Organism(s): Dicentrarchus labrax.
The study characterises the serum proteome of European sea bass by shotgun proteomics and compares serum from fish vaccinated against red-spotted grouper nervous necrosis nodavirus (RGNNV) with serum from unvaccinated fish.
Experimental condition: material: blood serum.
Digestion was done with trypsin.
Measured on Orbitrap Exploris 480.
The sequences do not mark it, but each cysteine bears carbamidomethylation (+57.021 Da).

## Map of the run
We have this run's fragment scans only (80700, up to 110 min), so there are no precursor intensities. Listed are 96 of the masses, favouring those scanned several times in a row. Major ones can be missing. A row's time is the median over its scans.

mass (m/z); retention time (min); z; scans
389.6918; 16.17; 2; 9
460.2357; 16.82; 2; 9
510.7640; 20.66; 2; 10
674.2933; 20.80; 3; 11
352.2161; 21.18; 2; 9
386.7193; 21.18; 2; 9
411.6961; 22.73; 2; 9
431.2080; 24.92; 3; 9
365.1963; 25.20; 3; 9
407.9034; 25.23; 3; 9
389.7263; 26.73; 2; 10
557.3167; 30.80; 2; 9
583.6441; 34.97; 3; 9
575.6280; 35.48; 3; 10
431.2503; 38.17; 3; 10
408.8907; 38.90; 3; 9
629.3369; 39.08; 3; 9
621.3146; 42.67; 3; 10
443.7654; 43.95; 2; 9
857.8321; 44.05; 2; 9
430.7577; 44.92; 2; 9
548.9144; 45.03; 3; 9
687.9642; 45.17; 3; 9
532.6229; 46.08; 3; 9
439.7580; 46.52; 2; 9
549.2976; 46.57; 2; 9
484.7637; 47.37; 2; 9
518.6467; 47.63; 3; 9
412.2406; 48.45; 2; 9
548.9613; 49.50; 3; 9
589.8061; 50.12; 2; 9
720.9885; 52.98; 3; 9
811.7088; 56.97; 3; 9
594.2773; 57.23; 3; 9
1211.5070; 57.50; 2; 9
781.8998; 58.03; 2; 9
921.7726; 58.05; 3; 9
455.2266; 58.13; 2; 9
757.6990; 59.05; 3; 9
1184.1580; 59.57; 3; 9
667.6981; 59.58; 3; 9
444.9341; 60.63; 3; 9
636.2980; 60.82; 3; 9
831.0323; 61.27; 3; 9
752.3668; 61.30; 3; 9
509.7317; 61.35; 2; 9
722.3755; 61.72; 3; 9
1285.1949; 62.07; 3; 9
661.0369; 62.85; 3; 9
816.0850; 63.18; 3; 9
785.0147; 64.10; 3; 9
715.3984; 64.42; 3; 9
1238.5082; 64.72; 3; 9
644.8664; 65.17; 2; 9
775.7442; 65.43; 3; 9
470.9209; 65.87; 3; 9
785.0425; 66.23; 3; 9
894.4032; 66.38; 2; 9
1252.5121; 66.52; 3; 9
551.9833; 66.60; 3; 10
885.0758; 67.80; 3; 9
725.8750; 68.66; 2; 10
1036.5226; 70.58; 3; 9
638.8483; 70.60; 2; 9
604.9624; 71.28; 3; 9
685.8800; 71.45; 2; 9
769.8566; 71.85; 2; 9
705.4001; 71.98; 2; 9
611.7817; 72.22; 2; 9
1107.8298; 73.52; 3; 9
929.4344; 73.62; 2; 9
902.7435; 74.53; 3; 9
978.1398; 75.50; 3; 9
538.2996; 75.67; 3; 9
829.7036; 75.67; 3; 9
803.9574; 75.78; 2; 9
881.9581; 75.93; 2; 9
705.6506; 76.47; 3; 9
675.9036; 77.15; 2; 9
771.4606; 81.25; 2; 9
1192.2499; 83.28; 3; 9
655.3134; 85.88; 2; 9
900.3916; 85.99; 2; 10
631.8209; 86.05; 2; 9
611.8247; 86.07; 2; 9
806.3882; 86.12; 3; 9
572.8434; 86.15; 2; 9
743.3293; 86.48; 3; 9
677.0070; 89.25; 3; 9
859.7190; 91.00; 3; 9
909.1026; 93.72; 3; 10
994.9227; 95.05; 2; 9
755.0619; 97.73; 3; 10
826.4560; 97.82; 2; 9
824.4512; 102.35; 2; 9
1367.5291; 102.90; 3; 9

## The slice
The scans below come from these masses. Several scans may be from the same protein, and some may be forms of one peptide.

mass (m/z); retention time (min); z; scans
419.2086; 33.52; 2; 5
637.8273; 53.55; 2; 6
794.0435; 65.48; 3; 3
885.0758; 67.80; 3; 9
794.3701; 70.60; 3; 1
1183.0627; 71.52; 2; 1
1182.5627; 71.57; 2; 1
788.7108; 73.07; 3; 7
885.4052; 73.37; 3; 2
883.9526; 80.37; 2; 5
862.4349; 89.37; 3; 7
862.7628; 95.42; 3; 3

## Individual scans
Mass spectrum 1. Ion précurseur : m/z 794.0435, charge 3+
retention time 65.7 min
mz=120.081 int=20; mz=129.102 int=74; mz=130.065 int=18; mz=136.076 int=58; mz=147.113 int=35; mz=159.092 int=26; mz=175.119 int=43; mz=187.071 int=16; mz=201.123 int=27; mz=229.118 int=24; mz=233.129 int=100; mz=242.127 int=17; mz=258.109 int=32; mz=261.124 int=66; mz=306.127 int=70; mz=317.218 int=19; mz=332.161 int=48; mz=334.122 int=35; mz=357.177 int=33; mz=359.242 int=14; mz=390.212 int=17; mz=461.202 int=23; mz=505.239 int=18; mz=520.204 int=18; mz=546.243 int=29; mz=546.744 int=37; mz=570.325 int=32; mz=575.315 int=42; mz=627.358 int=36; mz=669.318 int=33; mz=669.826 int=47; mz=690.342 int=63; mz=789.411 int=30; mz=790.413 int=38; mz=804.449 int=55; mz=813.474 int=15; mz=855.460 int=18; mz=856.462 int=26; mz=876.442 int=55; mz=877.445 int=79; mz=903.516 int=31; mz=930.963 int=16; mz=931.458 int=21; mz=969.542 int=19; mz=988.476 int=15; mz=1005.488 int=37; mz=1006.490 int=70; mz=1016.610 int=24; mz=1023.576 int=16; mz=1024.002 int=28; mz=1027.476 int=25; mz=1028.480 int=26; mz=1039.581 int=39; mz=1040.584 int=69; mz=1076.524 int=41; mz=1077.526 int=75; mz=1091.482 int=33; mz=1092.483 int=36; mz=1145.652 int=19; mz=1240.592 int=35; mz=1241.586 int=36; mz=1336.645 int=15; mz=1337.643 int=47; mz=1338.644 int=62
Top hit: M(ox)WWEDDNNKELVGTTEVAVK
Confidence: strong, 90%
Runners-up: none in contention
Assignments: 129.10: y1-H2O, 306.13: a2, 804.45: y8, 334.12: b2, 147.11: y1, 903.52: y9, 1024.00: y18(2+), 159.09: Imm-W, 1016.61: y10, 931.46: y17(2+) 13C, 1145.65: y11, 317.22: y3, 520.20: b3, 930.96: y17(2+)
Likely co-fragmented peptide: GEALTEETDVQLPDNM(ox)IDGSAR, charge 3, m/z 793.03; its peaks: 175.12: y1, 187.07: b2, 258.11: b3, 390.21: y4, 505.24: y5, 1091.48: y10

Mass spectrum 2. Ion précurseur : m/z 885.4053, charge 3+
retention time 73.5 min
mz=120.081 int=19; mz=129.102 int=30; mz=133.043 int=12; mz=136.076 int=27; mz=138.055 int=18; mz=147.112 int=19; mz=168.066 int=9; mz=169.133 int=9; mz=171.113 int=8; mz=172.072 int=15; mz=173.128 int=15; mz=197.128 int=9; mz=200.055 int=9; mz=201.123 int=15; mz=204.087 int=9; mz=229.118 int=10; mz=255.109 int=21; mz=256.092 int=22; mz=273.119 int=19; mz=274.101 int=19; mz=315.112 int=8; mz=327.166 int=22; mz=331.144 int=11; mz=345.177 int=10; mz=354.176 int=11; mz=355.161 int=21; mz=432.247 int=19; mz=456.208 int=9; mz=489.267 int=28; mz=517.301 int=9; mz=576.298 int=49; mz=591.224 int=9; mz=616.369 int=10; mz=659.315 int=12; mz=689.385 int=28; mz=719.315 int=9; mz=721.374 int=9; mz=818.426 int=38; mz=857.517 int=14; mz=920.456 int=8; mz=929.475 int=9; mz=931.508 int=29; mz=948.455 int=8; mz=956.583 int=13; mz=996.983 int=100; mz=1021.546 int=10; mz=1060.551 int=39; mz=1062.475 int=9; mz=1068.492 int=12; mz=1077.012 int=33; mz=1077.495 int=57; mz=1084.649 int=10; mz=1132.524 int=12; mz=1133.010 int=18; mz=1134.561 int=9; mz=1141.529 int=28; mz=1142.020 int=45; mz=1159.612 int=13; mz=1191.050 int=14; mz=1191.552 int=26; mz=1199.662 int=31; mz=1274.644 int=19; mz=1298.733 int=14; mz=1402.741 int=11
Top hit: GNTVECPGCFEKDVEIEISGPSTK as its M+1 isotope
Confidence: moderate, 75%
Runners-up: another sequence or form (very weak, 25%)
Assignments: 996.98: y18(2+), 576.30: y6, 1060.55: y10, 818.43: y8, 129.10: y1-H2O, 931.51: y9, 489.27: y5, 689.39: y7, 1141.53: y20(2+), 1191.55: y21(2+) 13C, 256.09: b3-NH3, 355.16: b4-NH3, 255.11: b3-H2O, 1274.64: y12, 432.25: y4, 273.12: b3, 120.08: Imm-F, 147.11: y1, 1133.01: y20-NH3(2+), 172.07: b2, 173.13: int(TV-CO), 201.12: int(TV), 1191.05: y21(2+), 1159.61: y11, 1068.49: y19-NH3(2+), 1132.52: y20-H2O(2+), 133.04: Imm-C(cam), 1402.74: y13, 354.18: b4-H2O, 229.12: int(VE), 591.22: int(PGCFE), 719.32: int(PGCFEK), 315.11: int(CPG), 948.46: y17(2+)

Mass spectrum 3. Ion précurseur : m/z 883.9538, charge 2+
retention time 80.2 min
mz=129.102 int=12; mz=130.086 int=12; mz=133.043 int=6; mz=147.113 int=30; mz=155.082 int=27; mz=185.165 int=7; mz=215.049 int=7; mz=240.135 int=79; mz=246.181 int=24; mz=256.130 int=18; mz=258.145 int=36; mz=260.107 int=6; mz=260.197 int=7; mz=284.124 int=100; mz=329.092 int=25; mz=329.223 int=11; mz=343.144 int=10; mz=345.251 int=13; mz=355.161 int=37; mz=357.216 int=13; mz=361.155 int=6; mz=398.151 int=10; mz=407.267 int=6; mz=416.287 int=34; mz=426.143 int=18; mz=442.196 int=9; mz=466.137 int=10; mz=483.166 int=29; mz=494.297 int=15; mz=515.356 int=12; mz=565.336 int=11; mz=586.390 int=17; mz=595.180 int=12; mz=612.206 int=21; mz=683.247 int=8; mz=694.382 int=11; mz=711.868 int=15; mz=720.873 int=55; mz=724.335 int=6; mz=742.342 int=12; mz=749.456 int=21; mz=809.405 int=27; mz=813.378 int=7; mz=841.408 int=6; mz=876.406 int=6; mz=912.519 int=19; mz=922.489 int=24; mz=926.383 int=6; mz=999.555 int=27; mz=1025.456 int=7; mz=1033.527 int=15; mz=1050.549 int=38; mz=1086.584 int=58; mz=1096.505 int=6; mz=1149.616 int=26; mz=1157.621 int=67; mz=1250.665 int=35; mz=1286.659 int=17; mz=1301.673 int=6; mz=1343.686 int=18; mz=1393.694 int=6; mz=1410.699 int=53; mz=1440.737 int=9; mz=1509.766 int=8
Top hit: GSLVCTVQIDEASFIK
Confidence: very strong, 99%
Runners-up: none in contention
Assignments: 240.14: b3-H2O, 1410.70: y12, 1050.55: y9, 258.15: b3, 1250.67: y11, 147.11: y1, 809.41: y7, 1149.62: y10, 922.49: y8, 1033.53: y9-NH3, 494.30: y4, 357.22: b4, 130.09: y1-NH3, 129.10: y1-H2O, 565.34: y5, 694.38: y6, 343.14: int(VCT-H2O), 1509.77: y13, 260.20: y2, 133.04: Imm-C(cam), 361.16: int(VCT), 407.27: y3

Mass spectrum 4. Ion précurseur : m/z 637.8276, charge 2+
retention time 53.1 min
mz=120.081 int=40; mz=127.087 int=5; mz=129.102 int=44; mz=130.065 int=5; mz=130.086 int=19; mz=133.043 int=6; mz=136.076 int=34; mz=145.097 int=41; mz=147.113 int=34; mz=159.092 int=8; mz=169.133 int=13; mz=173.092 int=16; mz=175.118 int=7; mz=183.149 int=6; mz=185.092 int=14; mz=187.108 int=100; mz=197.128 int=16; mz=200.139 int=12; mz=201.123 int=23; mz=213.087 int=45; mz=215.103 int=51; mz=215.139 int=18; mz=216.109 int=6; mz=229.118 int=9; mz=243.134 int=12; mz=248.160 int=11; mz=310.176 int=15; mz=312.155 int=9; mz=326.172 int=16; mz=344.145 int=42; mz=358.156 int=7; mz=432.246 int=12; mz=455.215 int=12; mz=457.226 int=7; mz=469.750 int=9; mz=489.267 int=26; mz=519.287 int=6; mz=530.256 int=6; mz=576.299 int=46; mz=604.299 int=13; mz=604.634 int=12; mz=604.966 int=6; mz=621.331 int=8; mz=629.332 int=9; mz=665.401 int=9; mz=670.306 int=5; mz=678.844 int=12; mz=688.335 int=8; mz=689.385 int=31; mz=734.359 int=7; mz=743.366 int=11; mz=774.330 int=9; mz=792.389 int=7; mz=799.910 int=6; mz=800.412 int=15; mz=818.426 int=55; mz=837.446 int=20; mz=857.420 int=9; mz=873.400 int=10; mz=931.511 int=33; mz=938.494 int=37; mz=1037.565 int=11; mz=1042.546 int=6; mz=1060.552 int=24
Top hit: DVEIEISGPSTK
Confidence: very strong, 99%
Runners-up: none in contention
Assignments: 187.11: a2, 818.43: y8, 215.10: b2, 576.30: y6, 129.10: y1-H2O, 344.15: b3, 147.11: y1, 931.51: y9, 689.39: y7, 489.27: y5, 1060.55: y10, 201.12: int(IS), 130.09: y1-NH3, 215.14: int(EI-CO), 800.41: y8-H2O, 185.09: int(PS), 432.25: y4, 243.13: int(EI), 248.16: y2, 229.12: int(VE), 457.23: b4, 1042.55: y10-H2O
Likely co-fragmented peptide: VPDIENGFVTGDKQVYK, charge 3, m/z 636.99; its peaks: 197.13: b2, 310.18: y2, 312.16: b3, 665.40: y5, 837.45: y7, 938.49: y8, 1037.57: y9

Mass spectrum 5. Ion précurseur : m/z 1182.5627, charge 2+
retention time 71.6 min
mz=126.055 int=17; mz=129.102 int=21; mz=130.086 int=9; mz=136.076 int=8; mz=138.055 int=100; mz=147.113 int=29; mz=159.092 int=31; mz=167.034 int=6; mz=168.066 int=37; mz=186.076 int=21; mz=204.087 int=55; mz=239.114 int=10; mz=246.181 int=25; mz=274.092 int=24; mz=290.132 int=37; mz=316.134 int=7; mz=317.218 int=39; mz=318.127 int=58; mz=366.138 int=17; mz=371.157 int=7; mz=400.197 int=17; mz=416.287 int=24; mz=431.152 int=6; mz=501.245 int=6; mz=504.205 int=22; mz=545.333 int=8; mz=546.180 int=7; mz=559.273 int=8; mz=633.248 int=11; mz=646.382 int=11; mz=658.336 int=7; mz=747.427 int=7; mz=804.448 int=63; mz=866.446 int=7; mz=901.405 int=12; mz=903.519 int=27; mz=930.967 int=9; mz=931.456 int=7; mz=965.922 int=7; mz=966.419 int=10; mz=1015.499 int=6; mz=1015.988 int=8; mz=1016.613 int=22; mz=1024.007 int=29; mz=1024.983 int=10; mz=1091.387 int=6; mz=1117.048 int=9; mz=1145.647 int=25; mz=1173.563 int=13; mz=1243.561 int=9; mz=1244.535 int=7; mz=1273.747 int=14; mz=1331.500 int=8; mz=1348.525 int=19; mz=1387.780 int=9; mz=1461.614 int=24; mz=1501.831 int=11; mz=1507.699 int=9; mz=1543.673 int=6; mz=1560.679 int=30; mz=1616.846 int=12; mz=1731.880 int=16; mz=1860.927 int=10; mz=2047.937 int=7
Compared with scan 1, the neutral mass is about 16.00 Da lighter. Shared peaks include scan 1's y1, y3, y8, y9, y10, y11, y17(2+) and y18(2+). Moved by the same mass: that scan's b2 to 318.13, b3 to 504.21.
Top hit: MWWEDDNNKELVGTTEVAVK
Confidence: very strong, 99%
Runners-up: none in contention
Assignments: 804.45: y8, 318.13: b2, 317.22: y3, 290.13: a2, 159.09: Imm-W, 1560.68: b12, 147.11: y1, 1024.01: y18(2+), 903.52: y9, 246.18: y2, 1145.65: y11, 416.29: y4, 1461.61: b11, 504.21: b3, 1016.61: y10, 129.10: y1-H2O, 1348.53: b10, 1731.88: y16, 1273.75: y12, 1173.56: parent-H2O(2+), 1616.85: y15, 901.41: b15-H2O(2+), 646.38: y6, 1501.83: y14, 633.25: b4, 966.42: b16-NH3(2+), 1860.93: y17, 930.97: y17(2+), 130.09: y1-NH3, 1387.78: y13, 1117.05: y19(2+), 545.33: y5, 1331.50: b10-NH3, 866.45: y16(2+), 2047.94: b17, 747.43: y7, 965.92: b16-H2O(2+), 1543.67: b12-NH3, 1091.39: b8, 1015.50: y18-NH3(2+)

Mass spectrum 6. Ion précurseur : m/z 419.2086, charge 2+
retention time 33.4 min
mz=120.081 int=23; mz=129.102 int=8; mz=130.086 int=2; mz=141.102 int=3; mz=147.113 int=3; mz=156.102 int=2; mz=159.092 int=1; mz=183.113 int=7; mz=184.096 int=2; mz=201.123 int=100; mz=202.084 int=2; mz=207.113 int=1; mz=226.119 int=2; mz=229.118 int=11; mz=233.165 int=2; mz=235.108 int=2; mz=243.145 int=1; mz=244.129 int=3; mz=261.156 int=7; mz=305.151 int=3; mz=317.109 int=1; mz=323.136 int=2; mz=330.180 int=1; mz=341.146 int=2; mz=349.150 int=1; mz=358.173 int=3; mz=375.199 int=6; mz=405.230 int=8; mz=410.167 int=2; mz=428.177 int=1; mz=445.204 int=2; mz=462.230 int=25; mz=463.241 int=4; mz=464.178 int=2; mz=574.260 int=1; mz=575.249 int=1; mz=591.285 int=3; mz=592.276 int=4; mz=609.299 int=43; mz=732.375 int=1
Top hit: DLFSNNK
Confidence: very strong, 99%
Runners-up: none in contention
Assignments: 201.12: a2, 609.30: y5, 462.23: y4, 120.08: Imm-F, 229.12: b2, 129.10: y1-H2O, 261.16: y2, 375.20: y3, 592.28: y5-NH3, 591.29: y5-H2O, 147.11: y1, 244.13: y2-NH3, 358.17: b3-H2O, 305.15: y5(2+), 445.20: b4-H2O, 202.08: int(SN), 235.11: int(FS), 130.09: y1-NH3, 207.11: int(FS-CO), 243.15: y2-H2O, 349.15: int(FSN)

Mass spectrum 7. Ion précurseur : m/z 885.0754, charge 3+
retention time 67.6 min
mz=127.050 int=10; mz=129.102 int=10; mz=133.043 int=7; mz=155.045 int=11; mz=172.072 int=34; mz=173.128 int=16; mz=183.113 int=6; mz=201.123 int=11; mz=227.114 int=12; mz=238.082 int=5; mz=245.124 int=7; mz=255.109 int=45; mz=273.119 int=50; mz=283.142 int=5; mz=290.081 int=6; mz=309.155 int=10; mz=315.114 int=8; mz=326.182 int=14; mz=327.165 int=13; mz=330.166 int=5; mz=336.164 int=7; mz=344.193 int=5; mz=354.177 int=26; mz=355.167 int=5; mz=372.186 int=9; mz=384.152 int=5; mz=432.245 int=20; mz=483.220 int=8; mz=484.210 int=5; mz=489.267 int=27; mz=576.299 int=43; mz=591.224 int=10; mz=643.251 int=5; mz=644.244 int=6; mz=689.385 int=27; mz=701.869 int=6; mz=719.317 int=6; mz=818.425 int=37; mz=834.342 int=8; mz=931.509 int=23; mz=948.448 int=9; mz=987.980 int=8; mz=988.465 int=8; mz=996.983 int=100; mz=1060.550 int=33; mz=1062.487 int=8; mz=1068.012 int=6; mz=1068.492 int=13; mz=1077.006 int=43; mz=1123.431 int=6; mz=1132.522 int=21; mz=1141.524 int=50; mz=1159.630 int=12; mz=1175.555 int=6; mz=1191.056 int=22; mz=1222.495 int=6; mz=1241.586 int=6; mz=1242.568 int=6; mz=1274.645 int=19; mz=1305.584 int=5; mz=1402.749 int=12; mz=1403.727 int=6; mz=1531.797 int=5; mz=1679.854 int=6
Compared with scan 4, this peptide measures about 1378.56 Da heavier. The peaks in common include that scan's y4, y5, y6, y7, y8, y9 and y10.
Top hit: GNTVECPGCFEKDVEIEISGPSTK
Confidence: very strong, 99%
Runners-up: none in contention
Assignments: 996.98: y18(2+), 273.12: b3, 1141.52: y20(2+), 255.11: b3-H2O, 1077.01: y19(2+), 576.30: y6, 818.43: y8, 172.07: b2, 1060.55: y10, 489.27: y5, 689.39: y7, 354.18: b4-H2O, 931.51: y9, 1191.06: y21(2+), 1132.52: y20-H2O(2+), 432.25: y4, 1274.65: y12, 173.13: int(TV-CO), 1068.49: y19-NH3(2+), 1159.63: y11, 1402.75: y13, 155.05: b2-NH3, 201.12: int(TV), 129.10: y1-H2O, 591.22: int(PGCFE), 372.19: b4, 948.45: y17(2+), 315.11: int(CPG), 483.22: b5-H2O, 988.47: y18-NH3(2+), 987.98: y18-H2O(2+), 245.12: a3, 133.04: Imm-C(cam), 719.32: int(PGCFEK), 290.08: int(EC), 701.87: y13(2+), 1241.59: y22(2+), 644.24: b6-NH3, 183.11: int(TV-H2O), 484.21: b5-NH3, 1531.80: y14, 355.17: b4-NH3, 330.17: int(TVE), 344.19: a4, 643.25: b6-H2O

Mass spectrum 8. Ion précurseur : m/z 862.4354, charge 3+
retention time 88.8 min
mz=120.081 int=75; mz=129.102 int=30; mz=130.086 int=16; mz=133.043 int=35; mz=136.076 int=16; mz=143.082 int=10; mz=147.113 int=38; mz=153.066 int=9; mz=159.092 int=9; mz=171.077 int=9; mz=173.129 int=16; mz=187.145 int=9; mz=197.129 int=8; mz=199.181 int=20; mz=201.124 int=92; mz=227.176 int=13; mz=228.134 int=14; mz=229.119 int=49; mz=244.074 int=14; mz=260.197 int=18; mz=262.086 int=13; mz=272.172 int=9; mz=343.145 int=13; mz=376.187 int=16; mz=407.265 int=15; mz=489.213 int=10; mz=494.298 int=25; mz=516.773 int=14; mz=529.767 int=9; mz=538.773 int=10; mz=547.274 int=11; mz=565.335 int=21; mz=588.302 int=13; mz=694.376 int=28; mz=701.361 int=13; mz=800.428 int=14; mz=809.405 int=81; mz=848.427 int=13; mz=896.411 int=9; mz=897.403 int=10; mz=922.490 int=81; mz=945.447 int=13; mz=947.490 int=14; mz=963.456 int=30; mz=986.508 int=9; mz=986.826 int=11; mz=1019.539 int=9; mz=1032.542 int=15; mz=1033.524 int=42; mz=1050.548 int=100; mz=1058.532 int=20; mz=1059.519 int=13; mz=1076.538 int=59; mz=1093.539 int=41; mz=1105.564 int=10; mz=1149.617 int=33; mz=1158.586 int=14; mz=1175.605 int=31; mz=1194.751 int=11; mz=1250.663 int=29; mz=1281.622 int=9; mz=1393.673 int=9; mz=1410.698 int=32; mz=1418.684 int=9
Compared with scan 3, this peptide measures about 818.39 Da heavier. The peaks in common include scan 3's y5, y6, y7, y8, y9, y10, y11 and y12. Shifted by that mass: that scan's b3 to 1076.54 (b10 here), b4 to 1175.61 (b11 here).
Top hit: DLFSNNKGSLVCTVQIDEASFIK
Confidence: very strong, 99%
Runners-up: none in contention
Assignments: 1050.55: y9, 201.12: a2, 922.49: y8, 809.41: y7, 120.08: Imm-F, 1076.54: b10, 229.12: b2, 1033.52: y9-NH3, 147.11: y1, 133.04: Imm-C(cam), 1149.62: y10, 1410.70: y12, 1175.61: b11, 129.10: y1-H2O, 963.46: b9, 1250.66: y11, 694.38: y6, 494.30: y4, 565.34: y5, 1058.53: b10-H2O, 260.20: y2, 130.09: y1-NH3, 376.19: b3, 407.27: y3, 1032.54: y9-H2O, 516.77: y9-H2O(2+), 244.07: int(CT-H2O), 228.13: int(VQ), 1158.59: b11-NH3, 945.45: b9-H2O, 588.30: b11(2+), 262.09: int(CT), 1059.52: b10-NH3, 489.21: int(CTVQ), 538.77: b10(2+), 1105.56: y20(2+), 529.77: b10-H2O(2+), 1393.67: y12-NH3, 1418.68: b13-H2O

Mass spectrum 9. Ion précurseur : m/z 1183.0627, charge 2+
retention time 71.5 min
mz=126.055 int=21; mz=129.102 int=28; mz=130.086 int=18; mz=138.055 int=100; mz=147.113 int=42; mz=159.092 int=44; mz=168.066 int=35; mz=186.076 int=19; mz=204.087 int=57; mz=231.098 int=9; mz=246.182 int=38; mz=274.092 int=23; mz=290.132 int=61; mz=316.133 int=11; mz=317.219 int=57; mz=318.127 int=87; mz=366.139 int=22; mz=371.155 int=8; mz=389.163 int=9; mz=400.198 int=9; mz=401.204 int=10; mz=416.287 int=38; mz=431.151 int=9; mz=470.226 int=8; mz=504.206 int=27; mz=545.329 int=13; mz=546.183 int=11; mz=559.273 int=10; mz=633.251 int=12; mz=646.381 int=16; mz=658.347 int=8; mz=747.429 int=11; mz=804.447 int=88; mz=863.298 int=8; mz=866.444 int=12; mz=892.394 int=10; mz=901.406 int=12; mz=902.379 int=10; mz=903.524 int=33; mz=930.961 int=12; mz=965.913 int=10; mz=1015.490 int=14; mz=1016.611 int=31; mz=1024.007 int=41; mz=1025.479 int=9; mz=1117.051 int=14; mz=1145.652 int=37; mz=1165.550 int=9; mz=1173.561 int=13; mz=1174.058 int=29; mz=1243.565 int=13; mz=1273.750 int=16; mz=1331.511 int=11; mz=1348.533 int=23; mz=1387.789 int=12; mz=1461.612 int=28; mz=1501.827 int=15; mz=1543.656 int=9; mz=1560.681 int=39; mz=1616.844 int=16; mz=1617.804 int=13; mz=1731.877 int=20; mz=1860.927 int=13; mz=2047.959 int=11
Top hit: MWWEDDNNKELVGTTEVAVK as its M+1 isotope
Confidence: very strong, 99%
Runners-up: none in contention
Assignments: 804.45: y8, 318.13: b2, 290.13: a2, 317.22: y3, 159.09: Imm-W, 147.11: y1, 1024.01: y18(2+), 1560.68: b12, 416.29: y4, 246.18: y2, 1145.65: y11, 903.52: y9, 1016.61: y10, 1174.06: parent-NH3(2+), 129.10: y1-H2O, 1461.61: b11, 504.21: b3, 1348.53: b10, 1731.88: y16, 130.09: y1-NH3, 1273.75: y12, 646.38: y6, 1616.84: y15, 1501.83: y14, 1015.49: y18-NH3(2+), 1117.05: y19(2+), 1860.93: y17, 1173.56: parent-H2O(2+), 545.33: y5, 930.96: y17(2+), 1387.79: y13, 633.25: b4, 866.44: y16(2+), 901.41: b15-H2O(2+), 546.18: int(WEDD), 1331.51: b10-NH3, 747.43: y7, 965.91: b16-H2O(2+), 401.20: int(TEVA), 1543.66: b12-NH3, 231.10: int(TE), 863.30: b6

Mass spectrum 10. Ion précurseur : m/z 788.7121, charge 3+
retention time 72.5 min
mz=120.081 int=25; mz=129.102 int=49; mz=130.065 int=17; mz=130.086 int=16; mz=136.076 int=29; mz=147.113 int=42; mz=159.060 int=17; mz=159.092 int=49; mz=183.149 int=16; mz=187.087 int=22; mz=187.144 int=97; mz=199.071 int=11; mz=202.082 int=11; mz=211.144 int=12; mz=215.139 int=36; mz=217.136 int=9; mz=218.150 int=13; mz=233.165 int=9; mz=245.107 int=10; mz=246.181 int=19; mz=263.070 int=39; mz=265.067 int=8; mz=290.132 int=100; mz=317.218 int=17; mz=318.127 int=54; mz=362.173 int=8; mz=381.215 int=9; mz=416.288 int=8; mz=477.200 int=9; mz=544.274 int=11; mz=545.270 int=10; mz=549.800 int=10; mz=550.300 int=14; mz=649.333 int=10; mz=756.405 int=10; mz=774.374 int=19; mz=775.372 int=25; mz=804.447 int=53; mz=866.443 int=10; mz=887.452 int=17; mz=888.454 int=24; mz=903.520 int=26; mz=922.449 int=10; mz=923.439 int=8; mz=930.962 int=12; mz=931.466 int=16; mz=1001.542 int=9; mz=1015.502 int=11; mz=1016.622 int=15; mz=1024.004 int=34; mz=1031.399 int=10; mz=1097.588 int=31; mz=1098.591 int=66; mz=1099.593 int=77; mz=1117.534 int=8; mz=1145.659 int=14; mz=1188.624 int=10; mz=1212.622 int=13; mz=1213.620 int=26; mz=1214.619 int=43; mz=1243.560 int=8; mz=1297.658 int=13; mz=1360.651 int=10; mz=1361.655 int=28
Same neutral mass as scan 5, at another charge. Recurring here: scan 5's y2, y3, y4, y8, y9, y16(2+), y17(2+) and y18(2+).
Top hit: MWWEDDNNKELVGTTEVAVK
Confidence: very strong, 99%
Runners-up: none in contention
Assignments: 290.13: a2, 318.13: b2, 804.45: y8, 159.09: Imm-W, 129.10: y1-H2O, 147.11: y1, 1024.00: y18(2+), 903.52: y9, 246.18: y2, 317.22: y3, 130.09: y1-NH3, 931.47: y17(2+) 13C, 930.96: y17(2+), 922.45: y17-NH3(2+), 866.44: y16(2+), 416.29: y4
Likely co-fragmented peptide: TLM(ox)DPIITEYYAK, charge 2, m/z 787.39; its peaks: 215.14: b2, 218.15: y2, 362.17: b3, 381.22: y3, 477.20: b4, 544.27: y4, 887.45: y7, 1097.59: y9, 1212.62: y10

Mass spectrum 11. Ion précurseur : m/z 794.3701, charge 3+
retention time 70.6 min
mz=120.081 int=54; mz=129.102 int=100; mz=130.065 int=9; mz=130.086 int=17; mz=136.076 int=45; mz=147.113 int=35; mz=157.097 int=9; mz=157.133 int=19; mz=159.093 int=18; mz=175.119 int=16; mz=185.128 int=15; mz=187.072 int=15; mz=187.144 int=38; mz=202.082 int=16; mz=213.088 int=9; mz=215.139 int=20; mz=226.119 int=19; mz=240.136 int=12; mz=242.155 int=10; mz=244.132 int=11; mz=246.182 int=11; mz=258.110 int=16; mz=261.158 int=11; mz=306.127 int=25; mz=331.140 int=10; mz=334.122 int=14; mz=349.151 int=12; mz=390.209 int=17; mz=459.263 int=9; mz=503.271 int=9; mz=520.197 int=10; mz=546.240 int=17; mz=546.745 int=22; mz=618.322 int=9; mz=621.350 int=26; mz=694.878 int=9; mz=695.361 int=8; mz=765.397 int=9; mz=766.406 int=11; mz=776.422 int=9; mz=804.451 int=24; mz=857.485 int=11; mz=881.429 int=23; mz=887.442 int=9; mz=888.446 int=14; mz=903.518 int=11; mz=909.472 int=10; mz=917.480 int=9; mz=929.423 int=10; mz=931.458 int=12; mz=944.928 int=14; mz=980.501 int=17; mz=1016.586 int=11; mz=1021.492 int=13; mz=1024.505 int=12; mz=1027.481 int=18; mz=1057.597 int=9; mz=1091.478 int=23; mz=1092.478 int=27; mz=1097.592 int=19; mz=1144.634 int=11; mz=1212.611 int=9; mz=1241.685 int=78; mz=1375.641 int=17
Top hit: M(ox)WWEDDNN(deam)KELVGTTEVAVK
Confidence: weak, 40%
Runners-up: MW(ox)WEDDNN(deam)KELVGTTEVAVK (very weak, 35%); M(ox)WWEDDN(deam)NKELVGTTEVAVK (very weak, 10%)
These differ only in where the modification sits.
Assignments (top candidate): 129.10: y1-H2O, 147.11: y1, 306.13: a2, 804.45: y8, 159.09: Imm-W, 130.09: y1-NH3, 334.12: b2, 1024.51: y18(2+), 931.46: y17(2+), 1016.59: y10, 903.52: y9, 246.18: y2, 520.20: b3, 694.88: y13(2+)

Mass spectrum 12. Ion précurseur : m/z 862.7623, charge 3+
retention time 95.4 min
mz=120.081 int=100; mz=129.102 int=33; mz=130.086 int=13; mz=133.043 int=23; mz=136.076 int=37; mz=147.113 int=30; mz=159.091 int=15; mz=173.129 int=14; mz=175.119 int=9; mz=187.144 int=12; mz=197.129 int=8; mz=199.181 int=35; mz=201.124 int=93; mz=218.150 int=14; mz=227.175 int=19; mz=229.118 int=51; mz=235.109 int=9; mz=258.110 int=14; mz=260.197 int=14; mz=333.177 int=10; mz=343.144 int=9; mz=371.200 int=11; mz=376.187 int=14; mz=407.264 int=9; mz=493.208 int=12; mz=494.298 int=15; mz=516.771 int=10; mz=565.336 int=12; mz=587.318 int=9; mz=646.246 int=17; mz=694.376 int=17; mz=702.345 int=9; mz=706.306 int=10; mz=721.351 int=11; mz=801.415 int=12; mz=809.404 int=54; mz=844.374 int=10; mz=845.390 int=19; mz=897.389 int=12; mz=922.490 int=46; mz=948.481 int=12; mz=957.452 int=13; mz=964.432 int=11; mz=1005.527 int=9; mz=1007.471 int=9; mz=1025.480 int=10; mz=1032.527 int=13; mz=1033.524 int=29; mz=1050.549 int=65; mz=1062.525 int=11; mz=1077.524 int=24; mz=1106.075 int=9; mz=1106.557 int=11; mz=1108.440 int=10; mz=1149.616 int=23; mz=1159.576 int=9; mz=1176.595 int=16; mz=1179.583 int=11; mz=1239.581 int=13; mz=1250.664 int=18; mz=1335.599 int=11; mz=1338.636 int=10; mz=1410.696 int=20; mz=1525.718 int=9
Against scan 8, this peptide measures about 0.98 Da heavier. Shared peaks include scan 8's y5, y6, y7, y8, y9, y10, y11 and y12. Moved by the same mass: scan 8's b9 to 964.43, b10 to 1077.52, b11 to 1176.60.
Top hit: DLFSNN(deam)KGSLVCTVQIDEASFIK
Confidence: moderate, 70%
Runners-up: DLFSN(deam)NKGSLVCTVQIDEASFIK (very weak, 20%)
These differ only in where the modification sits.
Assignments (top candidate): 120.08: Imm-F, 201.12: a2, 1050.55: y9, 809.40: y7, 229.12: b2, 922.49: y8, 129.10: y1-H2O, 147.11: y1, 1033.52: y9-NH3, 1077.52: b10, 133.04: Imm-C(cam), 1149.62: y10, 1410.70: y12, 1250.66: y11, 694.38: y6, 1176.60: b11, 494.30: y4, 260.20: y2, 376.19: b3, 130.09: y1-NH3, 565.34: y5, 1179.58: y21(2+), 964.43: b9, 516.77: y9-H2O(2+), 407.26: y3, 235.11: int(FS)

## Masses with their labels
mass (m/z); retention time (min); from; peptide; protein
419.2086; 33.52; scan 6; DLFSNNK; Ig-like domain-containing protein (A0A8C4IS96)
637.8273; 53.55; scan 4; DVEIEISGPSTK; Ig-like domain-containing protein (A0A8C4IS96)
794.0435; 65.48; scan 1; M(ox)WWEDDNNKELVGTTEVAVK; Ig-like domain-containing protein (A0A8C4IS96)
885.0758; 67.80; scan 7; GNTVECPGCFEKDVEIEISGPSTK; Ig-like domain-containing protein (A0A8C4IS96)
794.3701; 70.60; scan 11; M(ox)WWEDDNN(deam)KELVGTTEVAVK (site uncertain); Ig-like domain-containing protein (A0A8C4IS96)
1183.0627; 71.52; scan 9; MWWEDDNNKELVGTTEVAVK as its M+1 isotope; Ig-like domain-containing protein (A0A8C4IS96)
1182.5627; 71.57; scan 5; MWWEDDNNKELVGTTEVAVK; Ig-like domain-containing protein (A0A8C4IS96)
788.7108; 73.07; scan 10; MWWEDDNNKELVGTTEVAVK; Ig-like domain-containing protein (A0A8C4IS96)
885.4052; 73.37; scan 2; GNTVECPGCFEKDVEIEISGPSTK as its M+1 isotope (uncertain); Ig-like domain-containing protein (A0A8C4IS96), if the peptide is right
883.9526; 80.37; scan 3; GSLVCTVQIDEASFIK; Ig-like domain-containing protein (A0A8C4IS96)
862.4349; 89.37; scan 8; DLFSNNKGSLVCTVQIDEASFIK; Ig-like domain-containing protein (A0A8C4IS96)
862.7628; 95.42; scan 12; DLFSNN(deam)KGSLVCTVQIDEASFIK (site uncertain); Ig-like domain-containing protein (A0A8C4IS96)

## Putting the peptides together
- Scans 1, 3, 4, 5, 6, 7, 8, 9, 10, 11 and 12: 6 peptides of Ig-like domain-containing protein (A0A8C4IS96). These scans cover residues 341-407 of its 497 residues. Scan 2 may belong here too.